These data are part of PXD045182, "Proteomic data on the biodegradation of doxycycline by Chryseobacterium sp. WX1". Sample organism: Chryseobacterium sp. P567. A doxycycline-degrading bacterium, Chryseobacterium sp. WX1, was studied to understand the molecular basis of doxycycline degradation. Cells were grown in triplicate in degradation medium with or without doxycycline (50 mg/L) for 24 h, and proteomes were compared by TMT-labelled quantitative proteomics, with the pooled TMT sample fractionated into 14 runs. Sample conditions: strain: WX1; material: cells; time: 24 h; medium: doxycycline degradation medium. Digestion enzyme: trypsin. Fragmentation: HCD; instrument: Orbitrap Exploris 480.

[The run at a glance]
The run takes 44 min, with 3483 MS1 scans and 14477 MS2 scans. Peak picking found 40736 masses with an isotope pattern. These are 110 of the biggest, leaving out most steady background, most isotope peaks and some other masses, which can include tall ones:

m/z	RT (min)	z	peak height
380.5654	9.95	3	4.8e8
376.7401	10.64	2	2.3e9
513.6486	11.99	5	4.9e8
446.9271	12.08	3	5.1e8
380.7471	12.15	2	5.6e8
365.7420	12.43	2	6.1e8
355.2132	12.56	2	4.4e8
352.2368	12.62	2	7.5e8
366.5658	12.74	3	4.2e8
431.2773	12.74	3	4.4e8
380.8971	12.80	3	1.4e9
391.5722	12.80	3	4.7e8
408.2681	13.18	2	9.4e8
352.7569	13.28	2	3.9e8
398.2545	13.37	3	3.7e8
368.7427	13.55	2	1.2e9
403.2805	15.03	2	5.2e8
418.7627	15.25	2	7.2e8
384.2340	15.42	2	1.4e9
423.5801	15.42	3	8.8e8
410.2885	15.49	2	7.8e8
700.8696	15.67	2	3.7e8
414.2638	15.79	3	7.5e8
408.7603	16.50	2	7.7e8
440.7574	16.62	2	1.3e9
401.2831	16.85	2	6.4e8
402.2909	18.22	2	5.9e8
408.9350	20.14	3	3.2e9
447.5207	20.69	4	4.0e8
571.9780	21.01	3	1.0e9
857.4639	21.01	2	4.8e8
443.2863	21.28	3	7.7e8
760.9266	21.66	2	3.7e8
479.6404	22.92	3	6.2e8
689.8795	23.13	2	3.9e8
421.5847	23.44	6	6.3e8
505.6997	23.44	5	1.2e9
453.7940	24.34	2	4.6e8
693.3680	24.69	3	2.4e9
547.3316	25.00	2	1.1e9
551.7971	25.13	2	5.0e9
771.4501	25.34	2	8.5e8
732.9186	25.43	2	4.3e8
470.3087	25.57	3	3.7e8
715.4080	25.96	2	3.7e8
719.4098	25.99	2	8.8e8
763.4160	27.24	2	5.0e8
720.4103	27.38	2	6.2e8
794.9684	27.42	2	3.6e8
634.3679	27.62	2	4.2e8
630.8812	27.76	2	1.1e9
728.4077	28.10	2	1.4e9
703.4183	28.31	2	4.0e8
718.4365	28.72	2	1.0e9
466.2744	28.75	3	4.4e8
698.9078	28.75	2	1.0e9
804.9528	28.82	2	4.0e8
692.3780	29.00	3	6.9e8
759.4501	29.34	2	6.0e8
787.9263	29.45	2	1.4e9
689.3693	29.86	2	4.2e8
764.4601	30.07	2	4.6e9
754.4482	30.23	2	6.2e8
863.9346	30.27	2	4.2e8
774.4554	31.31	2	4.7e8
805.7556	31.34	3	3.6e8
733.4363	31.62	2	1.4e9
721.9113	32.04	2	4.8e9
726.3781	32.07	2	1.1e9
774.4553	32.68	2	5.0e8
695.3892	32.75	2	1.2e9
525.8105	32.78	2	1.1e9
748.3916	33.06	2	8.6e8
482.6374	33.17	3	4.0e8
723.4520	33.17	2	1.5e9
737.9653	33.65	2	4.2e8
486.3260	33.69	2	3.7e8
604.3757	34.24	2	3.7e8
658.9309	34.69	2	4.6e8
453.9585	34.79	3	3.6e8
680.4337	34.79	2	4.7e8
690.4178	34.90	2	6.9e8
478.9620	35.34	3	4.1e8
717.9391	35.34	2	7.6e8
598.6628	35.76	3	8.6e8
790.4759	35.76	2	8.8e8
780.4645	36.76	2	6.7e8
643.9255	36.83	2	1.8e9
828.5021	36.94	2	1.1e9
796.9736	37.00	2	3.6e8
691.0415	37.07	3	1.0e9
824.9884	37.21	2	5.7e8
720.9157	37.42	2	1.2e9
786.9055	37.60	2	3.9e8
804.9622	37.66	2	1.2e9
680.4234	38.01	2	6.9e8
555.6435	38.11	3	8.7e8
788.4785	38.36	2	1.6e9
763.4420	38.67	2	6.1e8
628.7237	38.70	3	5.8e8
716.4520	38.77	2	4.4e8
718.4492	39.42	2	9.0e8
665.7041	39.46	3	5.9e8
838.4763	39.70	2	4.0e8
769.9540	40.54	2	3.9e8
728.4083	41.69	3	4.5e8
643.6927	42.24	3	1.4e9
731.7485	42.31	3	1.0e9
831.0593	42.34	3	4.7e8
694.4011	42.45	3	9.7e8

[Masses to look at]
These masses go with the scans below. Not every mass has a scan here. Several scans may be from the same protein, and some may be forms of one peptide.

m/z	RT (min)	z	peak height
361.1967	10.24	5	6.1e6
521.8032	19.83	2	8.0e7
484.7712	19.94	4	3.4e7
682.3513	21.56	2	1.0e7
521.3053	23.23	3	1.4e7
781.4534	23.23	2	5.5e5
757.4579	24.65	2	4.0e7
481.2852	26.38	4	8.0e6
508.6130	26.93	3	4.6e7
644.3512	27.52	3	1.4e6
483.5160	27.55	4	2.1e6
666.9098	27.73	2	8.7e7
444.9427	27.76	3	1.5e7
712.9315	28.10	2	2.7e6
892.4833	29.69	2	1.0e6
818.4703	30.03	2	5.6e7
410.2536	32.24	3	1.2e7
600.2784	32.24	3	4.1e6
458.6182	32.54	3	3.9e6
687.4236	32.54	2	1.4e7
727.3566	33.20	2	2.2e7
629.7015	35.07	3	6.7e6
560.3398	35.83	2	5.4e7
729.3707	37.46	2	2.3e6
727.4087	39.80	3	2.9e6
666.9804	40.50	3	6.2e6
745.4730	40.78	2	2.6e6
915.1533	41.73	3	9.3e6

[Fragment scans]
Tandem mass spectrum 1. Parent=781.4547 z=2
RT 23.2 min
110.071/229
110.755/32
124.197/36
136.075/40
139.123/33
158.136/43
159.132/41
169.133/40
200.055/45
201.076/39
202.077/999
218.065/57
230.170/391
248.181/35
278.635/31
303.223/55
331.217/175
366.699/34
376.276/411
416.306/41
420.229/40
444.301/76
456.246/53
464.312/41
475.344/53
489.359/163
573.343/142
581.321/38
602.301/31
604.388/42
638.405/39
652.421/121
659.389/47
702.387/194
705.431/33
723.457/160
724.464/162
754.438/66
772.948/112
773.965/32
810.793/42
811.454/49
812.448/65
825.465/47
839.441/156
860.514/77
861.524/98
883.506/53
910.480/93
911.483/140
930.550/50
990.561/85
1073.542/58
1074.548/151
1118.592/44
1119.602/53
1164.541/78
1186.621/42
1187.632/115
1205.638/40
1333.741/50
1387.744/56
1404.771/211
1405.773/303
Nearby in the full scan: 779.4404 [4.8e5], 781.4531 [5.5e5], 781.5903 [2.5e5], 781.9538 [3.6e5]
Putative peptide: (+229.16)-TIEEHAYIK(+229.16)
Chance of being right: 99%
Protein: PspC domain-containing protein (EG352_09200, A0AAD0YTD3, Chryseobacterium indologenes)
Fragment annotation: 376.28 -> y1; 489.36 -> y2; 652.42 -> y3; 723.46 -> y4; 860.51 -> y5; 1118.59 -> y7; 331.22 -> b1; 444.30 -> b2; 573.34 -> b3; 702.39 -> b4; 839.44 -> b5; 420.23 -> b5++; 910.48 -> b6; 1073.54 -> b7; 1186.62 -> b8; 303.22 -> a1; 416.31 -> a2; 811.45 -> a5; 110.07 -> H immonium; 136.08 -> Y immonium; 230.17 -> cleaved tag; 1119.60 -> y7 iso1

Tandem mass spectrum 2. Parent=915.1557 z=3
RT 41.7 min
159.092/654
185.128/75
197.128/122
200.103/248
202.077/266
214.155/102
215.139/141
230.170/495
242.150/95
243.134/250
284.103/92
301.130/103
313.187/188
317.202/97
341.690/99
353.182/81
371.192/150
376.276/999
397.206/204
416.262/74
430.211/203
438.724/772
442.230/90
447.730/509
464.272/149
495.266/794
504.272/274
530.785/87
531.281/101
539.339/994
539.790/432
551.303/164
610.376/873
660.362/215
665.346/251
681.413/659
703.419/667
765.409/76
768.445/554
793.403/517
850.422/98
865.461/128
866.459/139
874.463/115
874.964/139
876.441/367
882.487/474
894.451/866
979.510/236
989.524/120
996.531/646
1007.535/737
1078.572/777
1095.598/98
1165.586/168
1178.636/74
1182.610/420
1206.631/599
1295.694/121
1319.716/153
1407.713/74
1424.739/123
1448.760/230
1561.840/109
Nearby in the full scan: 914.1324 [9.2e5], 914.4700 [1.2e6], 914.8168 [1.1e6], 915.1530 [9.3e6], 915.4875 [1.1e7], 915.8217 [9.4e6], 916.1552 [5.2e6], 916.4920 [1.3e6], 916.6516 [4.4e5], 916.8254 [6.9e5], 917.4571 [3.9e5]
Putative peptide: (+229.16)-SFSNQTLAQIELWNNSAAYK(+229.16)
Chance of being right: 99%
Protein: Adenosylhomocysteinase (ahcY, A0A0N0ZYW2, Chryseobacterium indologenes)
Fragment annotation: 376.28 -> y1; 539.34 -> y2; 610.38 -> y3; 681.41 -> y4; 768.45 -> y5; 882.49 -> y6; 996.53 -> y7; 1182.61 -> y8; 1295.69 -> y9; 1424.74 -> y10; 317.20 -> b1; 464.27 -> b2; 551.30 -> b3; 665.35 -> b4; 793.40 -> b5; 894.45 -> b6; 1007.54 -> b7; 1078.57 -> b8; 1206.63 -> b9; 1319.72 -> b10; 1448.76 -> b11; 1561.84 -> b12; 865.46 -> y6-NH3; 979.51 -> y7-NH3; 1165.59 -> y8-NH3; 1407.71 -> y10-NH3; 876.44 -> b6-H2O; 989.52 -> b7-H2O; 765.41 -> a5; 866.46 -> a6; 1178.64 -> a9; 185.13 -> int(LA); 197.13 -> int(TL-H2O); 200.10 -> int(AQ); 214.16 -> int(QI-CO); 215.14 -> int(TL); 242.15 -> int(QI); 243.13 -> int(IE); 301.13 -> int(WN); 313.19 -> int(LAQ); 353.18 -> int(QIE-H2O); 371.19 -> int(QIE); 442.23 -> int(AQIE); 159.09 -> W immonium; 230.17 -> cleaved tag

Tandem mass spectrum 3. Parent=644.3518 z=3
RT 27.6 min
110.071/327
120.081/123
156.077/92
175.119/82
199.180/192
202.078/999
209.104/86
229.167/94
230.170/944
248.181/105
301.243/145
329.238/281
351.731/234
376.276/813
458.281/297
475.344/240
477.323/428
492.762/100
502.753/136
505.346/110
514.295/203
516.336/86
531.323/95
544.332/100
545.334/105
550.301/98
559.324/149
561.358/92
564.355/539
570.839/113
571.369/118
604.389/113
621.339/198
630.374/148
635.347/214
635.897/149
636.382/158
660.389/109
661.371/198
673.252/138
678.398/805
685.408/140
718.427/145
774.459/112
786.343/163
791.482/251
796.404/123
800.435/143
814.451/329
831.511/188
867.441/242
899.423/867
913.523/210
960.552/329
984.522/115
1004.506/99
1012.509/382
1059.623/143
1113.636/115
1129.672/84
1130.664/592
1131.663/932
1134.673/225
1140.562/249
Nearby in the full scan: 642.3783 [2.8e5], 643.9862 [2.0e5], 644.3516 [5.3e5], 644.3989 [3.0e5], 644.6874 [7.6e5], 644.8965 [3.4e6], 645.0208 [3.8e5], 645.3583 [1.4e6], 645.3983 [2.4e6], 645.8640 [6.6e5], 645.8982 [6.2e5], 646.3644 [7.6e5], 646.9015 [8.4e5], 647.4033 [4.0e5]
Putative peptide: LLGEHAYDIQINSTK(+229.16)
Chance of being right: 99%
Protein: 3-oxoacyl-[acyl-carrier-protein] synthase 2 (fabF, A0A1Z3W4X1, Chryseobacterium indologenes)
Fragment annotation: 376.28 -> y1; 477.32 -> y2; 564.36 -> y3; 678.40 -> y4; 791.48 -> y5; 550.30 -> b5; 621.34 -> b6; 899.42 -> b8; 1012.51 -> b9; 1140.56 -> b10; 660.39 -> y4-H2O; 661.37 -> y4-NH3; 774.46 -> y5-NH3; 199.18 -> a2; 110.07 -> H immonium; 230.17 -> cleaved tag

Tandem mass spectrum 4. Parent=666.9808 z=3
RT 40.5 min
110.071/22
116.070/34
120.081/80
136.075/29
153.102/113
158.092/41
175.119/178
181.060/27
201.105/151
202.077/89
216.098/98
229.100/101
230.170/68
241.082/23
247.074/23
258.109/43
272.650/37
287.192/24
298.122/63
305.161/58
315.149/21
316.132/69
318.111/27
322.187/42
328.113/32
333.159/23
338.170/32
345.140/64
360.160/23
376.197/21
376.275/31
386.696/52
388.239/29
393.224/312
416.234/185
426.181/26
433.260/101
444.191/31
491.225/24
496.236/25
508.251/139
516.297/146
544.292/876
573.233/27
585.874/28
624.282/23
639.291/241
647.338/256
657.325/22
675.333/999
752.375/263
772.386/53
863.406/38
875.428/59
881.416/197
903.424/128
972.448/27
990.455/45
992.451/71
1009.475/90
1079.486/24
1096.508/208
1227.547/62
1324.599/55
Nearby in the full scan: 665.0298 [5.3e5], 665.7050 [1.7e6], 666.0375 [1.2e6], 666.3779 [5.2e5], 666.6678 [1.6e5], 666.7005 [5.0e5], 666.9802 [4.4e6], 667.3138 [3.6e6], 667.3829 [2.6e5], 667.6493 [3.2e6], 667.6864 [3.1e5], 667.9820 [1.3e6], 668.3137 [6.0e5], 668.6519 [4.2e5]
Putative peptide: (+229.16)-GEQMPMSQELMDAFR
Chance of being right: 99%
Protein: 3'-phosphate/5'-hydroxy nucleic acid ligase (EU348_16235, A0A411DQJ7, Chryseobacterium indologenes)
Fragment annotation: 175.12 -> y1; 322.19 -> y2; 393.22 -> y3; 508.25 -> y4; 639.29 -> y5; 752.38 -> y6; 881.42 -> y7; 1009.48 -> y8; 1096.51 -> y9; 1227.55 -> y10; 1324.60 -> y11; 287.19 -> b1; 416.23 -> b2; 544.29 -> b3; 675.33 -> b4; 772.39 -> b5; 903.42 -> b6; 990.46 -> b7; 158.09 -> y1-NH3; 305.16 -> y2-NH3; 376.20 -> y3-NH3; 491.23 -> y4-NH3; 863.41 -> y7-H2O; 992.45 -> y8-NH3; 496.24 -> y8-H2O++; 1079.49 -> y9-NH3; 657.33 -> b4-H2O; 972.45 -> b7-H2O; 388.24 -> a2; 516.30 -> a3; 647.34 -> a4; 875.43 -> a6; 201.11 -> int(MP-CO); 216.10 -> int(SQ); 229.10 -> int(MP); 247.07 -> int(MD); 258.11 -> int(EQ); 298.12 -> int(PMS-H2O); 316.13 -> int(PMS); 318.11 -> int(MDA); 345.14 -> int(SQE); 360.16 -> int(LMD); 444.19 -> int(PMSQ); 573.23 -> int(PMSQE); 120.08 -> F immonium; 230.17 -> cleaved tag

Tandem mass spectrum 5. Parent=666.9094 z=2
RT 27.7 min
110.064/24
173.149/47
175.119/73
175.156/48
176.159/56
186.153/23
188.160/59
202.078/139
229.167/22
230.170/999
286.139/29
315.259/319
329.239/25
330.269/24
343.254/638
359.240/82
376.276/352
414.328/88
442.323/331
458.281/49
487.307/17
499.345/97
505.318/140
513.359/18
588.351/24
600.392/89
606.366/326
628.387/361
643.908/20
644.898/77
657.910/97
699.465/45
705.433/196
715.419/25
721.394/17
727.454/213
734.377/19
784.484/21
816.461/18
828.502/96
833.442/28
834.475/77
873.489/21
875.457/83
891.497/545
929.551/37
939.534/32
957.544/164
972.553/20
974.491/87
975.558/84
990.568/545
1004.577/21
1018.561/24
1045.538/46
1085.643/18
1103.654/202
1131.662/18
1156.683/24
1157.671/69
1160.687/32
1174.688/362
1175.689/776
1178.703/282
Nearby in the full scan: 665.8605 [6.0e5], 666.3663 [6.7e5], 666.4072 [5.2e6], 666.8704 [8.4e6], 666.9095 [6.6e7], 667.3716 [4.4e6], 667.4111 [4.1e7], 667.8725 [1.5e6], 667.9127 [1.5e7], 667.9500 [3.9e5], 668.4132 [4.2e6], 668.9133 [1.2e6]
Putative peptide: (+229.16)-LVGEVTEK(+229.16)
Chance of being right: 99%
Protein: Polyprenyl synthetase family protein (EU348_10115, A0A411DMC8, Chryseobacterium indologenes)
Fragment annotation: 376.28 -> y1; 505.32 -> y2; 606.37 -> y3; 705.43 -> y4; 834.48 -> y5; 891.50 -> y6; 990.57 -> y7; 343.25 -> b1; 442.32 -> b2; 499.35 -> b3; 628.39 -> b4; 727.45 -> b5; 828.50 -> b6; 957.54 -> b7; 487.31 -> y2-H2O; 588.35 -> y3-H2O; 816.46 -> y5-H2O; 873.49 -> y6-H2O; 972.55 -> y7-H2O; 939.53 -> b7-H2O; 315.26 -> a1; 414.33 -> a2; 600.39 -> a4; 699.47 -> a5; 929.55 -> a7; 657.91 -> precursor-H2O++; 286.14 -> int(VGE); 230.17 -> cleaved tag

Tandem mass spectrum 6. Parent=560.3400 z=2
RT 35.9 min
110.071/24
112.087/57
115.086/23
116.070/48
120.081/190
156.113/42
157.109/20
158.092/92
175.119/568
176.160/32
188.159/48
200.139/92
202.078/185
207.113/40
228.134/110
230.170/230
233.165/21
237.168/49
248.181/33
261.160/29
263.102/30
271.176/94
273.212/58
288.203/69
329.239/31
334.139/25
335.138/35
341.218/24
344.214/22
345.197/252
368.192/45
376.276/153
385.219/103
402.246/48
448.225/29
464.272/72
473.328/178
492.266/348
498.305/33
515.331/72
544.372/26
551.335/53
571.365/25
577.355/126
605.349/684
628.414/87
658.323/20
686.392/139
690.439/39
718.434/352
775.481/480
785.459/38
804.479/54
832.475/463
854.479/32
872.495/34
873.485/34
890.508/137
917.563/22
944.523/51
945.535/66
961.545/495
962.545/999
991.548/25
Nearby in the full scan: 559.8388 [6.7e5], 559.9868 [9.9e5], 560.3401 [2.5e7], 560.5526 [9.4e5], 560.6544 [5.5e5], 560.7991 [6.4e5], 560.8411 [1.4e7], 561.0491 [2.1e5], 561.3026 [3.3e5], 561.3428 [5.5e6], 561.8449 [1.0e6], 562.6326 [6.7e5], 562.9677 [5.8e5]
Putative peptide: (+229.16)-DFIINIR
Chance of being right: 95%
Protein: 3'-phosphate/5'-hydroxy nucleic acid ligase (EU348_16235, A0A411DQJ7, Chryseobacterium indologenes)
Fragment annotation: 175.12 -> y1; 288.20 -> y2; 402.25 -> y3; 515.33 -> y4; 628.41 -> y5; 775.48 -> y6; 345.20 -> b1; 492.27 -> b2; 605.35 -> b3; 718.43 -> b4; 832.48 -> b5; 157.11 -> y1-H2O; 158.09 -> y1-NH3; 271.18 -> y2-NH3; 385.22 -> y3-NH3; 498.31 -> y4-NH3; 464.27 -> a2; 577.36 -> a3; 690.44 -> a4; 804.48 -> a5; 551.34 -> precursor-H2O++; 200.14 -> int(IN-CO); 228.13 -> int(IN); 233.17 -> int(FI-CO); 261.16 -> int(FI); 341.22 -> int(IIN); 112.09 -> R-NH3 immonium; 120.08 -> F immonium; 230.17 -> cleaved tag

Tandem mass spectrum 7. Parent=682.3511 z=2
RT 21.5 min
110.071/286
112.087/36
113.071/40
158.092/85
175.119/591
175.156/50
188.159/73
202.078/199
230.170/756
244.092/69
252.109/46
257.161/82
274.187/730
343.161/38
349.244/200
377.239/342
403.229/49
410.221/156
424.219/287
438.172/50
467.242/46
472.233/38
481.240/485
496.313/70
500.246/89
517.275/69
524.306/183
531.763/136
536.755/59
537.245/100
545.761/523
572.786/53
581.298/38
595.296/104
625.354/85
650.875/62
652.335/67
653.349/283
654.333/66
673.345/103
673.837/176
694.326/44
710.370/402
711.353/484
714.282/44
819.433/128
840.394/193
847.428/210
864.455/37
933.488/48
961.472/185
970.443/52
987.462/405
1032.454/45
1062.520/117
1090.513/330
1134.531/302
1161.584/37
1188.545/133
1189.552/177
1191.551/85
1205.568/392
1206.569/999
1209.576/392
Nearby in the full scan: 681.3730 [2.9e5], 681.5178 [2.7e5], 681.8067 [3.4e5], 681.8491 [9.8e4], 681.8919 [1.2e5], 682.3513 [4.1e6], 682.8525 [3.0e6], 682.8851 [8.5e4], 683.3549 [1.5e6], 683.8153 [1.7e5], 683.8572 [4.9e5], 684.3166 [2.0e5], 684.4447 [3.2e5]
Putative peptide: (+229.16)-FFEGHNEVR
Chance of being right: 99%
Protein: Thioredoxin family protein (EU348_06585, A0A411DKH4, Chryseobacterium indologenes)
Fragment annotation: 175.12 -> y1; 274.19 -> y2; 403.23 -> y3; 517.28 -> y4; 654.33 -> y5; 711.35 -> y6; 840.39 -> y7; 987.46 -> y8; 377.24 -> b1; 524.31 -> b2; 653.35 -> b3; 710.37 -> b4; 847.43 -> b5; 424.22 -> b5++; 961.47 -> b6; 481.24 -> b6++; 1090.51 -> b7; 545.76 -> b7++; 595.30 -> b8++; 158.09 -> y1-NH3; 257.16 -> y2-NH3; 500.25 -> y4-NH3; 694.33 -> y6-NH3; 970.44 -> y8-NH3; 472.23 -> b6-H2O++; 536.76 -> b7-H2O++; 537.25 -> b7-NH3++; 349.24 -> a1; 496.31 -> a2; 625.35 -> a3; 819.43 -> a5; 1062.52 -> a7; 673.35 -> precursor-H2O++; 673.84 -> precursor-NH3++; 244.09 -> int(NE); 252.11 -> int(HN); 343.16 -> int(NEV); 438.17 -> int(EGHN); 110.07 -> H immonium; 112.09 -> R-NH3 immonium; 230.17 -> cleaved tag

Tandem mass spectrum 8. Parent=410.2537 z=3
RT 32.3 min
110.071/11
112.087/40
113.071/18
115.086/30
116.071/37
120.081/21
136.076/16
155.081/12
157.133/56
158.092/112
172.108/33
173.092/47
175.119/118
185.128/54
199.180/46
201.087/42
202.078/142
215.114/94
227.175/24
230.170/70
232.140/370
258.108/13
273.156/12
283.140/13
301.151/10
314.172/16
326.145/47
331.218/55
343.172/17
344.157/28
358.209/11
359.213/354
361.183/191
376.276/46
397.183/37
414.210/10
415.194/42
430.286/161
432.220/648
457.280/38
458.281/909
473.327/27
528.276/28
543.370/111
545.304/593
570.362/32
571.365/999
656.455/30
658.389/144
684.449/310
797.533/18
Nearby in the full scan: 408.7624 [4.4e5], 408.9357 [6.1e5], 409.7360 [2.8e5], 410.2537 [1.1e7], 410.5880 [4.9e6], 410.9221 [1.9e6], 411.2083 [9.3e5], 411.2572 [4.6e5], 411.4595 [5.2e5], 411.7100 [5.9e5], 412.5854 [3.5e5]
Putative peptide: (+229.16)-EVIILAEGR
Chance of being right: 99%
Protein: a variant or close relative of Adenosylhomocysteinase (ahcY, A0A0N0ZYW2, Chryseobacterium indologenes)
Fragment annotation: 175.12 -> y1; 232.14 -> y2; 361.18 -> y3; 432.22 -> y4; 545.30 -> y5; 273.16 -> y5++; 658.39 -> y6; 359.21 -> b1; 458.28 -> b2; 571.37 -> b3; 684.45 -> b4; 797.53 -> b5; 158.09 -> y1-NH3; 215.11 -> y2-NH3; 343.17 -> y3-H2O; 344.16 -> y3-NH3; 414.21 -> y4-H2O; 415.19 -> y4-NH3; 528.28 -> y5-NH3; 331.22 -> a1; 430.29 -> a2; 543.37 -> a3; 656.46 -> a4; 157.13 -> int(LA-CO); 173.09 -> int(AE-CO); 185.13 -> int(LA); 199.18 -> int(II-CO); 201.09 -> int(AE); 227.18 -> int(II); 258.11 -> int(AEG); 314.17 -> int(LAE); 112.09 -> R-NH3 immonium; 230.17 -> cleaved tag

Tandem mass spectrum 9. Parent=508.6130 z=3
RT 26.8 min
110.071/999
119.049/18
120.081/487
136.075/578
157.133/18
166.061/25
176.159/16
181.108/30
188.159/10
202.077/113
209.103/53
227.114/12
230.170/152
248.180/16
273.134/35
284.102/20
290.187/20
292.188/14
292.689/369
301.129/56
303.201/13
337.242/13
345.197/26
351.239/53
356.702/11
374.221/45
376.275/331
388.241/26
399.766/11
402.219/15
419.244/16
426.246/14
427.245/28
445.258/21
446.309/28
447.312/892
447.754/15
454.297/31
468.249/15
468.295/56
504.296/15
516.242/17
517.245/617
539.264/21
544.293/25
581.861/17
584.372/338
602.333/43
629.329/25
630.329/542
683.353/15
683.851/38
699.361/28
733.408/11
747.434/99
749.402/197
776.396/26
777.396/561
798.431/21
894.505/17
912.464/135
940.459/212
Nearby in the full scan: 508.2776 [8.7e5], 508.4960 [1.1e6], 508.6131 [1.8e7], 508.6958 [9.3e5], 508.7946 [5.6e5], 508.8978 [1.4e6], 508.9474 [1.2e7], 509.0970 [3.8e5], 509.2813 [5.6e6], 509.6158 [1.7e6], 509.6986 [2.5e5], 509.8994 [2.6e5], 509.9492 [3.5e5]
Putative peptide: (+229.16)-DGDLFYHAK(+229.16)
Chance of being right: 99%
Protein: 3'-phosphate/5'-hydroxy nucleic acid ligase (EU348_16235, A0A411DQJ7, Chryseobacterium indologenes)
Fragment annotation: 376.28 -> y1; 447.31 -> y2; 584.37 -> y3; 292.69 -> y3++; 747.43 -> y4; 374.22 -> y4++; 894.51 -> y5; 447.75 -> y5++; 504.30 -> y6++; 345.20 -> b1; 402.22 -> b2; 517.25 -> b3; 630.33 -> b4; 777.40 -> b5; 940.46 -> b6; 539.26 -> b7++; 602.33 -> a4; 749.40 -> a5; 912.46 -> a6; 181.11 -> int(HA-CO); 209.10 -> int(HA); 273.13 -> int(YH-CO); 301.13 -> int(YH); 110.07 -> H immonium; 120.08 -> F immonium; 136.08 -> Y immonium; 230.17 -> cleaved tag

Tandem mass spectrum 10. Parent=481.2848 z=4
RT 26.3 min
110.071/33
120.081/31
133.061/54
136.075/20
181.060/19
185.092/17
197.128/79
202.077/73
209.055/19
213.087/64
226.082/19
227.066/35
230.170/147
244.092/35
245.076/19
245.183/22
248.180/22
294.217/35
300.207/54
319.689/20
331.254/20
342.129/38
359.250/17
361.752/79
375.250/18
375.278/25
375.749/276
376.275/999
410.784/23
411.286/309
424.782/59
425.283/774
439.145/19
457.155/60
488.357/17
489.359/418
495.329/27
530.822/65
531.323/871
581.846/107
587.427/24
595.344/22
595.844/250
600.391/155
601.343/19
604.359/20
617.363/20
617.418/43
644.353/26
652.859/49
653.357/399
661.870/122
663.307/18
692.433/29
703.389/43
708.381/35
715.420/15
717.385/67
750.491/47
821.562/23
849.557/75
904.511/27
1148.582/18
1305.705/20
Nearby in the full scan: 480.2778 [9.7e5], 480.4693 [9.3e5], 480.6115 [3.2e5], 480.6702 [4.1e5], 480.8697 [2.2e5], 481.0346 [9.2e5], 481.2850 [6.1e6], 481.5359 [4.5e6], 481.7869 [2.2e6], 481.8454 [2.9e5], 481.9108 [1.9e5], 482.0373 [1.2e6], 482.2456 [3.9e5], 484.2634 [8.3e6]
Putative peptide: (+229.16)-K(+229.16)YVPDEDQLK(+229.16)
Chance of being right: 99%
Protein: Thioredoxin family protein (EU348_06585, A0A411DKH4, Chryseobacterium indologenes)
Fragment annotation: 376.28 -> y1; 489.36 -> y2; 245.18 -> y2++; 617.42 -> y3; 587.43 -> b1; 294.22 -> b1++; 750.49 -> b2; 375.75 -> b2++; 849.56 -> b3; 425.28 -> b3++; 531.32 -> b5++; 595.84 -> b6++; 1305.71 -> b7; 653.36 -> b7++; 717.39 -> b8++; 359.25 -> y1-NH3; 600.39 -> y3-NH3; 715.42 -> y4-NH3; 644.35 -> b7-H2O++; 708.38 -> b8-H2O++; 821.56 -> a3; 185.09 -> int(PD-CO); 197.13 -> int(VP); 213.09 -> int(PD); 227.07 -> int(DE-H2O); 244.09 -> int(DQ); 245.08 -> int(DE); 342.13 -> int(PDE); 457.16 -> int(PDED); 136.08 -> Y immonium; 230.17 -> cleaved tag

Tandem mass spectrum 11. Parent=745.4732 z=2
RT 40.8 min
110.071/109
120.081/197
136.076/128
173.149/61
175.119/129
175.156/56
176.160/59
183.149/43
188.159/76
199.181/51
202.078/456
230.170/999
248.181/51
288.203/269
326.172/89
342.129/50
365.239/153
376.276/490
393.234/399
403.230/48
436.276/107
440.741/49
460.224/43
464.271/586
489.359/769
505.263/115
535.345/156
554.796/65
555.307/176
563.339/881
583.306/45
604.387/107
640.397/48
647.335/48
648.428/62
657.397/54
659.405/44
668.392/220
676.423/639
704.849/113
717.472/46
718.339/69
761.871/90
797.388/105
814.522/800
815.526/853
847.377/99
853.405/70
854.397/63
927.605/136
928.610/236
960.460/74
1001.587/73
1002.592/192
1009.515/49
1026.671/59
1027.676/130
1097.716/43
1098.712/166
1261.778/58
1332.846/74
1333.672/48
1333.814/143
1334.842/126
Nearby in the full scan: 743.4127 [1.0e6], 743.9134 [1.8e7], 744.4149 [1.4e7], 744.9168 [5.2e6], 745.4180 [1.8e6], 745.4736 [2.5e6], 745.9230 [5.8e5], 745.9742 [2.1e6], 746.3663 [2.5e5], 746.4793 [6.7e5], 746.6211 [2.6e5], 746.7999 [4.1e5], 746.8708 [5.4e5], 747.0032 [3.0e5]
Putative peptide: (+229.16)-YAVIPLDLK(+229.16)
Chance of being right: 99%
Protein: SDR family oxidoreductase (EU348_07760, A0A411DLA3, Chryseobacterium indologenes)
Fragment annotation: 376.28 -> y1; 489.36 -> y2; 604.39 -> y3; 717.47 -> y4; 814.52 -> y5; 927.61 -> y6; 1026.67 -> y7; 1097.72 -> y8; 393.23 -> b1; 464.27 -> b2; 563.34 -> b3; 676.42 -> b4; 1001.59 -> b7; 365.24 -> a1; 436.28 -> a2; 535.35 -> a3; 648.43 -> a4; 326.17 -> int(PLD); 136.08 -> Y immonium; 230.17 -> cleaved tag

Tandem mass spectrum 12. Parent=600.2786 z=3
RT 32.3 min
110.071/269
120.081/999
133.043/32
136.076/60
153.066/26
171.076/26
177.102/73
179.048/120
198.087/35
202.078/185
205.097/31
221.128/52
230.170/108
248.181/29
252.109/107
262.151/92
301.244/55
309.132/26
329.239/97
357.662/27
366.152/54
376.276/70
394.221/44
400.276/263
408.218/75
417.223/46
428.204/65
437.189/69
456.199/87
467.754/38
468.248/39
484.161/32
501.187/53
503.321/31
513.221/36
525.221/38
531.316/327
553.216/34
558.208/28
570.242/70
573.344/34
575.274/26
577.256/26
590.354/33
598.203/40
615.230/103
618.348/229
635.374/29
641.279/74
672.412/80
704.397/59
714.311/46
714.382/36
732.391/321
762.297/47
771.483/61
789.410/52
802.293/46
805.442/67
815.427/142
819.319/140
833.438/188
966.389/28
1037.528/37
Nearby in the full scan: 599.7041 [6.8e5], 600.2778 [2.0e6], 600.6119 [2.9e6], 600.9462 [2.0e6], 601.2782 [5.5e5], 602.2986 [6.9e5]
Putative peptide: (+229.16)-VAMSNTFGFGGHNAC(+57.02)
Chance of being right: 99%
Protein: 3-oxoacyl-[acyl-carrier-protein] synthase 2 (fabF, A0A1Z3W4X1, Chryseobacterium indologenes)
Fragment annotation: 179.05 -> y1; 501.19 -> y4; 558.21 -> y5; 615.23 -> y6; 762.30 -> y7; 819.32 -> y8; 966.39 -> y9; 329.24 -> b1; 400.28 -> b2; 531.32 -> b3; 618.35 -> b4; 732.39 -> b5; 833.44 -> b6; 1037.53 -> b8; 484.16 -> y4-NH3; 598.20 -> y6-NH3; 802.29 -> y8-NH3; 525.22 -> y10-H2O++; 714.38 -> b5-H2O; 815.43 -> b6-H2O; 301.24 -> a1; 503.32 -> a3; 590.35 -> a4; 704.40 -> a5; 805.44 -> a6; 177.10 -> int(FG-CO); 205.10 -> int(FG); 252.11 -> int(HN); 309.13 -> int(GHN); 366.15 -> int(GGHN); 110.07 -> H immonium; 120.08 -> F immonium; 133.04 -> C(cam) immonium; 230.17 -> cleaved tag

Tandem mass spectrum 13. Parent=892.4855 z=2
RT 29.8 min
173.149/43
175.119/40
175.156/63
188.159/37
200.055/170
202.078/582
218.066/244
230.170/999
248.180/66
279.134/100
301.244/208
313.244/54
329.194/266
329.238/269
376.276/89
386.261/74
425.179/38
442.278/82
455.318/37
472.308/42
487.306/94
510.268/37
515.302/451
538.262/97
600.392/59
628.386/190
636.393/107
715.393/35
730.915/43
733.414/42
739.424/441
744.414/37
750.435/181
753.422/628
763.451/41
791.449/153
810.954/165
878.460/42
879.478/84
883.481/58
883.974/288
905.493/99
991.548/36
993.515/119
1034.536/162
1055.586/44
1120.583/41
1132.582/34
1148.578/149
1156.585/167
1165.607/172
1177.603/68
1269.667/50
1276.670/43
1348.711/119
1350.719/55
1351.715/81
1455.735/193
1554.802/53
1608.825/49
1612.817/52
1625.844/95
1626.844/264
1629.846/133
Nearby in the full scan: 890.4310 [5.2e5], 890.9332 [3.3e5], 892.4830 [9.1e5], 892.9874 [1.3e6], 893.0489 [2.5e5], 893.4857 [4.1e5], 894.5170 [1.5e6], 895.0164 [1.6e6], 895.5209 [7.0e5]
Putative peptide: (+229.16)-VGEIYNENK(+229.16)PY
Chance of being right: 99%
Protein: PspC domain-containing protein (EG352_09200, A0AAD0YTD3, Chryseobacterium indologenes)
Fragment annotation: 279.13 -> y2; 636.39 -> y3; 750.44 -> y4; 879.48 -> y5; 993.52 -> y6; 1156.59 -> y7; 1269.67 -> y8; 1455.74 -> y10; 329.24 -> b1; 386.26 -> b2; 515.30 -> b3; 628.39 -> b4; 791.45 -> b5; 905.49 -> b6; 1034.54 -> b7; 1148.58 -> b8; 753.42 -> b9++; 733.41 -> y4-NH3; 744.41 -> b9-H2O++; 301.24 -> a1; 487.31 -> a3; 600.39 -> a4; 763.45 -> a5; 1120.58 -> a8; 883.48 -> precursor-H2O++; 883.97 -> precursor-NH3++; 455.32 -> int(K(+229.16)P); 472.31 -> int(NK(+229.16)); 715.39 -> int(NENK(+229.16)); 230.17 -> cleaved tag

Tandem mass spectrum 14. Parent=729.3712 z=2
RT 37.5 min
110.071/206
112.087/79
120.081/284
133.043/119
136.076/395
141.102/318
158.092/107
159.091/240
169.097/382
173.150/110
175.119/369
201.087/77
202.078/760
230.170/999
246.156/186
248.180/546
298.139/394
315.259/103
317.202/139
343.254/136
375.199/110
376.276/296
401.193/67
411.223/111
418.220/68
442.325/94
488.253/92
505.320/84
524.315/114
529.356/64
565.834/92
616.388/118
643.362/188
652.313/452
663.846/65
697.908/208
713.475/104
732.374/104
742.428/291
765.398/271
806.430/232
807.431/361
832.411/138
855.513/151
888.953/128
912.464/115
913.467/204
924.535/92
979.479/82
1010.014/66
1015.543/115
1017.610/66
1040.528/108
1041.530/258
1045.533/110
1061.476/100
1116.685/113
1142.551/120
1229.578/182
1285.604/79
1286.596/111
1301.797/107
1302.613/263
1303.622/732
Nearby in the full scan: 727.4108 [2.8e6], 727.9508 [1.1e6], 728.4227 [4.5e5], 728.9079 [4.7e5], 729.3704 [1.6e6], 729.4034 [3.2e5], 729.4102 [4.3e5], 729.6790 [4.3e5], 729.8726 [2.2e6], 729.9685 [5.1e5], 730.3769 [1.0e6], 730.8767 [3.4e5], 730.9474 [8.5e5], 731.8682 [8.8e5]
Putative peptide: (+229.16)-SYGDLFQWGR
Chance of being right: 99%
Protein: T9SS type A sorting domain-containing protein (EU348_13510, A0A411DP44, Chryseobacterium indologenes)
Fragment annotation: 175.12 -> y1; 418.22 -> y3; 806.43 -> y6; 317.20 -> b1; 652.31 -> b4; 765.40 -> b5; 912.46 -> b6; 1040.53 -> b7; 158.09 -> y1-NH3; 401.19 -> y3-NH3; 112.09 -> R-NH3 immonium; 120.08 -> F immonium; 136.08 -> Y immonium; 159.09 -> W immonium; 230.17 -> cleaved tag

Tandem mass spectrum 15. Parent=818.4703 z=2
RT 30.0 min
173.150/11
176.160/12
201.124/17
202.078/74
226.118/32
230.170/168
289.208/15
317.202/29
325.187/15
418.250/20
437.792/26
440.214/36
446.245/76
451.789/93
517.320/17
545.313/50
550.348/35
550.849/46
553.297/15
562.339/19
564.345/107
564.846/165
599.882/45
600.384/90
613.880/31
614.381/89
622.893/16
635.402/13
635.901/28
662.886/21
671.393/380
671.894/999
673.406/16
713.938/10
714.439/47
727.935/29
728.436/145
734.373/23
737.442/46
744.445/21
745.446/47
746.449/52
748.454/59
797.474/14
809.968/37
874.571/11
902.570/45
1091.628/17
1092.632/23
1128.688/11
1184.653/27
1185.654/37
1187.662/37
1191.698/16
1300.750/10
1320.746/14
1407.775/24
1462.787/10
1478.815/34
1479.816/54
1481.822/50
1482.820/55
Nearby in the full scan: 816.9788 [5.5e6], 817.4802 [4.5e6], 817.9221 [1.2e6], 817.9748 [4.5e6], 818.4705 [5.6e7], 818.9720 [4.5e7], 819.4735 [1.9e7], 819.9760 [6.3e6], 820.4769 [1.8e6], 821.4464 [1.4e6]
Putative peptide: (+229.16)-SEVK(+229.16)PQVDIY
Chance of being right: 99%
Protein: Adenosylhomocysteinase (ahcY, A0A0N0ZYW2, Chryseobacterium indologenes)
Fragment annotation: 734.37 -> y6; 1091.63 -> y7; 317.20 -> b1; 446.25 -> b2; 545.31 -> b3; 902.57 -> b4; 564.35 -> b6++; 613.88 -> b7++; 671.39 -> b8++; 727.94 -> b9++; 289.21 -> a1; 418.25 -> a2; 517.32 -> a3; 874.57 -> a4; 325.19 -> int(PQV); 440.21 -> int(PQVD); 553.30 -> int(PQVDI); 230.17 -> cleaved tag; 1092.63 -> y7 iso1

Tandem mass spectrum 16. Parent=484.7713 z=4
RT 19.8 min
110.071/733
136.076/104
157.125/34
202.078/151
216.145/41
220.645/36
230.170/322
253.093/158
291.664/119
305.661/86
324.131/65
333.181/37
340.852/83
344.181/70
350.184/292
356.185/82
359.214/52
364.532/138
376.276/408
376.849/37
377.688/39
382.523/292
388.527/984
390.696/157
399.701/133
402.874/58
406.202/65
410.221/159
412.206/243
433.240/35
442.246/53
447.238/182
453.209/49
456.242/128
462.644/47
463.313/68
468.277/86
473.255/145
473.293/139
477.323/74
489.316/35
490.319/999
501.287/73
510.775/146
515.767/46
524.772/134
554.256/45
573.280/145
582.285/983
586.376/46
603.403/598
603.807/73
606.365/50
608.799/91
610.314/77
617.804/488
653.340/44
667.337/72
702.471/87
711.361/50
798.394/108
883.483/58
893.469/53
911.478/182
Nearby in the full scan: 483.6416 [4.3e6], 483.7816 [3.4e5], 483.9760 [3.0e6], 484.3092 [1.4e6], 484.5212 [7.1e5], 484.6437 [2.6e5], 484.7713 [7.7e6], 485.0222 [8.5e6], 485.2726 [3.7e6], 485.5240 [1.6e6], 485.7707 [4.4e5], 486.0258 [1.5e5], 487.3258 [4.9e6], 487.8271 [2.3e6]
Putative peptide: (+229.16)-ENHTSIHDAVLNK(+229.16)
Chance of being right: 50%
Alternatives: (+229.16)-ENHTSLHDAVLNK(+229.16) (prob. 50%)
Protein: 3'-phosphate/5'-hydroxy nucleic acid ligase (EU348_16235, A0A411DQJ7, Chryseobacterium indologenes)
Fragment annotation, taking the likeliest candidate: 376.28 -> y1; 490.32 -> y2; 603.40 -> y3; 702.47 -> y4; 359.21 -> b1; 473.26 -> b2; 610.31 -> b3; 305.66 -> b3++; 711.36 -> b4; 356.19 -> b4++; 798.39 -> b5; 399.70 -> b5++; 911.48 -> b6; 456.24 -> b6++; 524.77 -> b7++; 350.18 -> b7+++; 582.29 -> b8++; 388.53 -> b8+++; 617.80 -> b9++; 412.21 -> b9+++; 667.34 -> b10++; 473.29 -> y2-NH3; 586.38 -> y3-NH3; 390.70 -> b5-H2O++; 893.47 -> b6-H2O; 447.24 -> b6-H2O++; 515.77 -> b7-H2O++; 573.28 -> b8-H2O++; 608.80 -> b9-H2O++; 883.48 -> a6; 253.09 -> int(HD); 324.13 -> int(HDA); 453.21 -> int(SIHD); 110.07 -> H immonium; 230.17 -> cleaved tag

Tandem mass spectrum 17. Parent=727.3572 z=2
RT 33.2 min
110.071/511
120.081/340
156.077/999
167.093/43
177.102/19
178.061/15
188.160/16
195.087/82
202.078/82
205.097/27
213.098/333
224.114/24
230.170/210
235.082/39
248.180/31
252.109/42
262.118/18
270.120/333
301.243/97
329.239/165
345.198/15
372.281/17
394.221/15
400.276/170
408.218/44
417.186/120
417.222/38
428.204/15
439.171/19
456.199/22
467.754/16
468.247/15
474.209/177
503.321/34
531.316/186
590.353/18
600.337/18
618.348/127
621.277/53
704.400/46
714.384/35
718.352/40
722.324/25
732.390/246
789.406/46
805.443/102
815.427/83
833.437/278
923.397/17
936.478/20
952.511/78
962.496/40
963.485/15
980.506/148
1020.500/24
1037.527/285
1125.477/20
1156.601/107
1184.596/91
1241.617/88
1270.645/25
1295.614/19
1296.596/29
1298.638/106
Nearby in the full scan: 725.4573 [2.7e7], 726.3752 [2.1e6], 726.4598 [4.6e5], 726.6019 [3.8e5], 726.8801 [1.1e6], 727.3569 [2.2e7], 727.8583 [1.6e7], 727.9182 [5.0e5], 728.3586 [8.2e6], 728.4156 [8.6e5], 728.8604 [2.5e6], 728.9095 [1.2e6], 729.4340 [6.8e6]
Compared with scan 12, the neutral mass is about 345.11 Da lighter. Recurring here: scan 12's b1, b2, b3, b4, b5, b6 and b8. Shifted by that mass: that scan's y4 to 156.08 (y1 here), y5 to 213.10 (y2 here), y6 to 270.12 (y3 here), y7 to 417.19 (y4 here), y8 to 474.21 (y5 here).
Putative peptide: (+229.16)-VAMSNTFGFGGH
Chance of being right: 99%
Protein: 3-oxoacyl-[acyl-carrier-protein] synthase 2 (fabF, A0A1Z3W4X1, Chryseobacterium indologenes)
Fragment annotation: 156.08 -> y1; 213.10 -> y2; 270.12 -> y3; 417.19 -> y4; 474.21 -> y5; 621.28 -> y6; 722.32 -> y7; 923.40 -> y9; 1125.48 -> y11; 329.24 -> b1; 400.28 -> b2; 531.32 -> b3; 618.35 -> b4; 732.39 -> b5; 833.44 -> b6; 980.51 -> b7; 1037.53 -> b8; 1184.60 -> b9; 1241.62 -> b10; 1298.64 -> b11; 195.09 -> y2-H2O; 252.11 -> y3-H2O; 600.34 -> b4-H2O; 714.38 -> b5-H2O; 815.43 -> b6-H2O; 962.50 -> b7-H2O; 963.49 -> b7-NH3; 1020.50 -> b8-NH3; 301.24 -> a1; 372.28 -> a2; 503.32 -> a3; 590.35 -> a4; 704.40 -> a5; 805.44 -> a6; 952.51 -> a7; 1156.60 -> a9; 1270.65 -> a11; 718.35 -> precursor-H2O++; 177.10 -> int(FG-CO); 205.10 -> int(FG); 262.12 -> int(GFG); 110.07 -> H immonium; 120.08 -> F immonium; 230.17 -> cleaved tag

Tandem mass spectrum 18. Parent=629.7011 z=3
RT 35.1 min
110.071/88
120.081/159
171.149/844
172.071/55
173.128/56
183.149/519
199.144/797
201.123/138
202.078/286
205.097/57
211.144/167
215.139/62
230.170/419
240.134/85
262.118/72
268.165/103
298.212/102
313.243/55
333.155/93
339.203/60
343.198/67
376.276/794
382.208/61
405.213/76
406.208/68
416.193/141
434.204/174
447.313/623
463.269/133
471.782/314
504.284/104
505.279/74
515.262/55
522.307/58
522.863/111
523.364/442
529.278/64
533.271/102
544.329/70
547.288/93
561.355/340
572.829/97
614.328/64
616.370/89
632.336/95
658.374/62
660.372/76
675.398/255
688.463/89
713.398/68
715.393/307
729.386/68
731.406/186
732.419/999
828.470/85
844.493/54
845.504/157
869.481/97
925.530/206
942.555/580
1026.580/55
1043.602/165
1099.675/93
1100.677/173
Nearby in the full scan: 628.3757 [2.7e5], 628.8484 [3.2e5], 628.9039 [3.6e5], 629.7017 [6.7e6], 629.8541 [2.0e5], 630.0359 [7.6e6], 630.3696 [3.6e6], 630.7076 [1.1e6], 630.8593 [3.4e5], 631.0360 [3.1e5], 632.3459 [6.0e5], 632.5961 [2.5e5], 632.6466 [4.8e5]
Putative peptide: VVVTGFGAITPIGNNAK(+229.16)
Chance of being right: 99%
Protein: 3-oxoacyl-[acyl-carrier-protein] synthase 2 (fabF, A0A1Z3W4X1, Chryseobacterium indologenes)
Fragment annotation: 376.28 -> y1; 447.31 -> y2; 561.36 -> y3; 675.40 -> y4; 732.42 -> y5; 845.50 -> y6; 942.56 -> y7; 471.78 -> y7++; 1043.60 -> y8; 522.31 -> y8++; 199.14 -> b2; 298.21 -> b3; 660.37 -> b7; 731.41 -> b8; 844.49 -> b9; 544.33 -> y3-NH3; 658.37 -> y4-NH3; 715.39 -> y5-NH3; 828.47 -> y6-NH3; 925.53 -> y7-NH3; 463.27 -> y7-NH3++; 1026.58 -> y8-NH3; 713.40 -> b8-H2O; 171.15 -> a2; 172.07 -> int(GN); 173.13 -> int(VT-CO); 183.15 -> int(PI-CO); 201.12 -> int(VT); 205.10 -> int(GF); 211.14 -> int(PI); 215.14 -> int(IT); 262.12 -> int(GFG); 268.17 -> int(PIG); 333.16 -> int(GFGA); 343.20 -> int(GAIT); 382.21 -> int(PIGN); 405.21 -> int(VTGF); 120.08 -> F immonium; 230.17 -> cleaved tag

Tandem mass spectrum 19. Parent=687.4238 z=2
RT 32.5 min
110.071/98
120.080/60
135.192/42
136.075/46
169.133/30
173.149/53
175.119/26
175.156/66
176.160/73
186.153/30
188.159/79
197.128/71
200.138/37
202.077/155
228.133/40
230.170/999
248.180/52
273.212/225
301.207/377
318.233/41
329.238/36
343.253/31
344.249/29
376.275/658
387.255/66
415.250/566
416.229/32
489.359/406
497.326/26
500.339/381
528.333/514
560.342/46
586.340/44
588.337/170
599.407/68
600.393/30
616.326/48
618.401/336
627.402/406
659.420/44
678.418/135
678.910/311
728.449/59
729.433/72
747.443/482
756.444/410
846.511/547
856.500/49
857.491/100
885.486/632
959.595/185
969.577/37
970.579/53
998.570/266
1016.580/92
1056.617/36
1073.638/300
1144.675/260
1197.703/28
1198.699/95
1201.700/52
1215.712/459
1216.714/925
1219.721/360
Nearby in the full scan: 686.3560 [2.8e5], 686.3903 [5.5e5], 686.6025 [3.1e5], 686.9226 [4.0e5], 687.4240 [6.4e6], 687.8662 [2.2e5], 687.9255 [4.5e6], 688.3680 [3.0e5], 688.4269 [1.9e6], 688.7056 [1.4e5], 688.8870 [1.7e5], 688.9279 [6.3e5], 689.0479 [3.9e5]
Putative peptide: (+229.16)-ANIVEEIK(+229.16)
Chance of being right: 99%
Protein: Polyprenyl synthetase family protein (EU348_10115, A0A411DMC8, Chryseobacterium indologenes)
Fragment annotation: 376.28 -> y1; 489.36 -> y2; 618.40 -> y3; 747.44 -> y4; 846.51 -> y5; 959.60 -> y6; 1073.64 -> y7; 301.21 -> b1; 415.25 -> b2; 528.33 -> b3; 627.40 -> b4; 756.44 -> b5; 885.49 -> b6; 998.57 -> b7; 600.39 -> y3-H2O; 729.43 -> y4-H2O; 1056.62 -> y7-NH3; 273.21 -> a1; 387.26 -> a2; 500.34 -> a3; 599.41 -> a4; 728.45 -> a5; 857.49 -> a6; 970.58 -> a7; 678.42 -> precursor-H2O++; 678.91 -> precursor-NH3++; 200.14 -> int(NI-CO); 228.13 -> int(NI); 230.17 -> cleaved tag

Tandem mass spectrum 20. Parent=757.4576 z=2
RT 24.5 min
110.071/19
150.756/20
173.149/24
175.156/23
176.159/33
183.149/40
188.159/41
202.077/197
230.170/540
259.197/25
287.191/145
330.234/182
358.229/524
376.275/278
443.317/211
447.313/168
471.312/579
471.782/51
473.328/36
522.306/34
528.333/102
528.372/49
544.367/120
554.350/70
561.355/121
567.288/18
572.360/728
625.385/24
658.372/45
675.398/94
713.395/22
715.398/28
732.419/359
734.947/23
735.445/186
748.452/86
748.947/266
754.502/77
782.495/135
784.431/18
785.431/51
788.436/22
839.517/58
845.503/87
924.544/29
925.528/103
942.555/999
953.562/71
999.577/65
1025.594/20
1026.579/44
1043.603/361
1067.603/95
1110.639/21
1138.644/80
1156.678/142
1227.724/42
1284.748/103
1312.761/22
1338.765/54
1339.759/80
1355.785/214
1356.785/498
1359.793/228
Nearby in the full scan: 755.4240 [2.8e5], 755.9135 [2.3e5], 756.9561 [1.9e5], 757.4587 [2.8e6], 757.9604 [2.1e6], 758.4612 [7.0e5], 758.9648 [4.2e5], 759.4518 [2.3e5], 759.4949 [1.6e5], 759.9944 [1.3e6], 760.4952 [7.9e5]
Against scan 18, this peptide measures about 373.18 Da lighter. Shared peaks include that scan's y3, y4, y5, y6, y7, y7++, y8 and y8++. Moved by the same mass: that scan's b7 to 287.19 (b1 here), b8 to 358.23 (b2 here), b9 to 471.31 (b3 here).
Putative peptide: (+229.16)-GAITPIGNNAK(+229.16)
Chance of being right: 99%
Protein: 3-oxoacyl-[acyl-carrier-protein] synthase 2 (fabF, A0A1Z3W4X1, Chryseobacterium indologenes)
Fragment annotation: 376.28 -> y1; 447.31 -> y2; 561.36 -> y3; 675.40 -> y4; 732.42 -> y5; 845.50 -> y6; 942.56 -> y7; 471.78 -> y7++; 1043.60 -> y8; 522.31 -> y8++; 1156.68 -> y9; 1227.72 -> y10; 287.19 -> b1; 358.23 -> b2; 471.31 -> b3; 572.36 -> b4; 782.50 -> b6; 839.52 -> b7; 953.56 -> b8; 1067.60 -> b9; 1138.64 -> b10; 658.37 -> y4-NH3; 715.40 -> y5-NH3; 925.53 -> y7-NH3; 1025.59 -> y8-H2O; 1026.58 -> y8-NH3; 554.35 -> b4-H2O; 259.20 -> a1; 330.23 -> a2; 443.32 -> a3; 544.37 -> a4; 754.50 -> a6; 1110.64 -> a10; 748.45 -> precursor-H2O++; 748.95 -> precursor-NH3++; 567.29 -> int(PIGNNA); 230.17 -> cleaved tag

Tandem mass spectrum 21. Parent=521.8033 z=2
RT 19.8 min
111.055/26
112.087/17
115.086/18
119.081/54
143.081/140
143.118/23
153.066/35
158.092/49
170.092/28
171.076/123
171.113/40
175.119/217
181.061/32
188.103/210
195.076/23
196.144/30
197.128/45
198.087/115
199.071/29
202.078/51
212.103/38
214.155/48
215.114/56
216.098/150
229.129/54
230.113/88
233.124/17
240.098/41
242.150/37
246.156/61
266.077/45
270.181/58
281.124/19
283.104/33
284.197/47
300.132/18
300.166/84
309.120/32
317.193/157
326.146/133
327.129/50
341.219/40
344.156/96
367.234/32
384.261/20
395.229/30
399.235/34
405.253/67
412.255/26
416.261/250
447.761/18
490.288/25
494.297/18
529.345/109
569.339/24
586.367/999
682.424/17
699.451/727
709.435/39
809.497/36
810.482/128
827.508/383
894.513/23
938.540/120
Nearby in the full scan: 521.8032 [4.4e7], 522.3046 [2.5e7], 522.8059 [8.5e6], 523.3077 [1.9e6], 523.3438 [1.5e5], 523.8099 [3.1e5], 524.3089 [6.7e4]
Putative peptide: NTQLGLVAAR
Chance of being right: 99%
Protein: 3-oxoacyl-[acyl-carrier-protein] synthase 2 (fabF, A0A1Z3W4X1, Chryseobacterium indologenes)
Fragment annotation: 175.12 -> y1; 246.16 -> y2; 317.19 -> y3; 416.26 -> y4; 529.35 -> y5; 586.37 -> y6; 699.45 -> y7; 827.51 -> y8; 216.10 -> b2; 344.16 -> b3; 158.09 -> y1-NH3; 229.13 -> y2-NH3; 300.17 -> y3-NH3; 399.24 -> y4-NH3; 569.34 -> y6-NH3; 682.42 -> y7-NH3; 810.48 -> y8-NH3; 198.09 -> b2-H2O; 199.07 -> b2-NH3; 326.15 -> b3-H2O; 327.13 -> b3-NH3; 188.10 -> a2; 115.09 -> int(AA-CO); 143.08 -> int(AA); 143.12 -> int(LG-CO); 171.11 -> int(LG); 212.10 -> int(TQ-H2O); 214.16 -> int(QL-CO); 230.11 -> int(TQ); 242.15 -> int(QL); 270.18 -> int(GLV); 284.20 -> int(LGL); 341.22 -> int(GLVA); 412.26 -> int(QLGL); 112.09 -> R-NH3 immonium

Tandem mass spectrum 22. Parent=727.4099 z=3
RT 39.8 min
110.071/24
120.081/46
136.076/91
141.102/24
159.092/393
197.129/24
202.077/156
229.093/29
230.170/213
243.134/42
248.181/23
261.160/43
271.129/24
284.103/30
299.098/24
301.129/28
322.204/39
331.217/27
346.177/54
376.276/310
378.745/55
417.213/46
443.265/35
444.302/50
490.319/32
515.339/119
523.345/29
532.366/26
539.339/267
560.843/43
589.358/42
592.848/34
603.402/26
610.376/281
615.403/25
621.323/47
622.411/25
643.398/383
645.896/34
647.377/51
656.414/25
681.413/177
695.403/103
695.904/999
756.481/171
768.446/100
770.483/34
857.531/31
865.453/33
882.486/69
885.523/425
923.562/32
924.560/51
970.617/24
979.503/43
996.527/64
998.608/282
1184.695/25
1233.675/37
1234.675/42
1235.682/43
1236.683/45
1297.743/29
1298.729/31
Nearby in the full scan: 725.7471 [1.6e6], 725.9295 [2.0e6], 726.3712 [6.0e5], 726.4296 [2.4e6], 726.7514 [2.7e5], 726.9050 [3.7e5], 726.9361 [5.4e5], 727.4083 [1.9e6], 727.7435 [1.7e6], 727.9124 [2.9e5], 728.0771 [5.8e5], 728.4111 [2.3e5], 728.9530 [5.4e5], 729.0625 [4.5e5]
Compared with scan 2, this peptide measures about 563.24 Da lighter. Recurring here: that scan's y1, y2, y3, y4, y5, y6 and y7. Moved by the same mass: that scan's b6 to 331.22 (b1 here), b7 to 444.30 (b2 here), b8 to 515.34 (b3 here), b9 to 643.40 (b4 here), b10 to 756.48 (b5 here).
Putative peptide: (+229.16)-TLAQIELWNNSAAYK(+229.16)
Chance of being right: 99%
Protein: Adenosylhomocysteinase (ahcY, A0A0N0ZYW2, Chryseobacterium indologenes)
Fragment annotation: 376.28 -> y1; 539.34 -> y2; 610.38 -> y3; 681.41 -> y4; 768.45 -> y5; 882.49 -> y6; 996.53 -> y7; 331.22 -> b1; 444.30 -> b2; 515.34 -> b3; 643.40 -> b4; 756.48 -> b5; 885.52 -> b6; 998.61 -> b7; 1184.70 -> b8; 1298.73 -> b9; 979.50 -> y7-NH3; 615.40 -> a4; 857.53 -> a6; 970.62 -> a7; 229.09 -> int(NN); 243.13 -> int(IE); 301.13 -> int(WN); 136.08 -> Y immonium; 159.09 -> W immonium; 230.17 -> cleaved tag

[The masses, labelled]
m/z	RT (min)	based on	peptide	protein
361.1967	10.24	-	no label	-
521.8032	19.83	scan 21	NTQLGLVAAR	fabF
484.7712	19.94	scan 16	(+229.16)-ENHTSIHDAVLNK(+229.16) (I or L uncertain)	3'-phosphate/5'-hydroxy nucleic acid ligase (A0A411DQJ7)
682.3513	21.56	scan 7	(+229.16)-FFEGHNEVR	Thioredoxin family protein (A0A411DKH4)
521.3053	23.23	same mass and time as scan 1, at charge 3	(+229.16)-TIEEHAYIK(+229.16)	PspC domain-containing protein (A0AAD0YTD3)
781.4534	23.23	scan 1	(+229.16)-TIEEHAYIK(+229.16)	PspC domain-containing protein (A0AAD0YTD3)
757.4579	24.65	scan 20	(+229.16)-GAITPIGNNAK(+229.16)	fabF
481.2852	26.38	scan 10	(+229.16)-K(+229.16)YVPDEDQLK(+229.16)	Thioredoxin family protein (A0A411DKH4)
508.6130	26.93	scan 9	(+229.16)-DGDLFYHAK(+229.16)	3'-phosphate/5'-hydroxy nucleic acid ligase (A0A411DQJ7)
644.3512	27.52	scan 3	LLGEHAYDIQINSTK(+229.16)	fabF
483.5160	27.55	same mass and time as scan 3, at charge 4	LLGEHAYDIQINSTK(+229.16)	fabF
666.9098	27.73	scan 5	(+229.16)-LVGEVTEK(+229.16)	Polyprenyl synthetase family protein (A0A411DMC8)
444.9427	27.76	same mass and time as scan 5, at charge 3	(+229.16)-LVGEVTEK(+229.16)	Polyprenyl synthetase family protein (A0A411DMC8)
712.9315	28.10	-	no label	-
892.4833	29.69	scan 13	(+229.16)-VGEIYNENK(+229.16)PY	PspC domain-containing protein (A0AAD0YTD3)
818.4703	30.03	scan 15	(+229.16)-SEVK(+229.16)PQVDIY	ahcY
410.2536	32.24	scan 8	(+229.16)-EVIILAEGR	a variant or close relative of ahcY
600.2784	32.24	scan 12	(+229.16)-VAMSNTFGFGGHNAC(+57.02)	fabF
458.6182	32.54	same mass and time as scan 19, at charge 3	(+229.16)-ANIVEEIK(+229.16)	Polyprenyl synthetase family protein (A0A411DMC8)
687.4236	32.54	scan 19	(+229.16)-ANIVEEIK(+229.16)	Polyprenyl synthetase family protein (A0A411DMC8)
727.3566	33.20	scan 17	(+229.16)-VAMSNTFGFGGH	fabF
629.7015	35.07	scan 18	VVVTGFGAITPIGNNAK(+229.16)	fabF
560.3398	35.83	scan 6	(+229.16)-DFIINIR	3'-phosphate/5'-hydroxy nucleic acid ligase (A0A411DQJ7)
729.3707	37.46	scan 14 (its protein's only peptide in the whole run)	(+229.16)-SYGDLFQWGR	T9SS type A sorting domain-containing protein (A0A411DP44) (rests on one peptide)
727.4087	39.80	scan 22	(+229.16)-TLAQIELWNNSAAYK(+229.16)	ahcY
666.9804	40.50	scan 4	(+229.16)-GEQMPMSQELMDAFR	3'-phosphate/5'-hydroxy nucleic acid ligase (A0A411DQJ7)
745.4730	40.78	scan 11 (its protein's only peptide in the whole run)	(+229.16)-YAVIPLDLK(+229.16)	SDR family oxidoreductase (A0A411DLA3) (rests on one peptide)
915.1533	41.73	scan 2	(+229.16)-SFSNQTLAQIELWNNSAAYK(+229.16)	ahcY

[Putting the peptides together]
- Scans 1 and 13: 2 peptides of PspC domain-containing protein (EG352_09200, A0AAD0YTD3, Chryseobacterium indologenes). These scans cover residues 15-23 and 212-222 of its 574 residues.
- Scans 2, 8, 15 and 22: 4 peptides of Adenosylhomocysteinase (ahcY, A0A0N0ZYW2, Chryseobacterium indologenes) or of its close relatives.
- Scans 3, 12, 17, 18, 20 and 21: 6 peptides of 3-oxoacyl-[acyl-carrier-protein] synthase 2 (fabF, A0A1Z3W4X1, Chryseobacterium indologenes). These scans cover residues 6-22, 74-83, 322-336 and 394-408 of its 414 residues.
- Scans 4, 6, 9 and 16: 4 peptides of 3'-phosphate/5'-hydroxy nucleic acid ligase (EU348_16235, A0A411DQJ7, Chryseobacterium indologenes). These scans cover residues 57-63, 163-177, 280-292 and 311-319 of its 460 residues.
- Scans 5 and 19: 2 peptides of Polyprenyl synthetase family protein (EU348_10115, A0A411DMC8, Chryseobacterium indologenes). These scans cover residues 2-9 and 60-67 of its 325 residues.
- Scans 7 and 10: 2 peptides of Thioredoxin family protein (EU348_06585, A0A411DKH4, Chryseobacterium indologenes). These scans cover residues 50-59 and 91-99 of its 187 residues.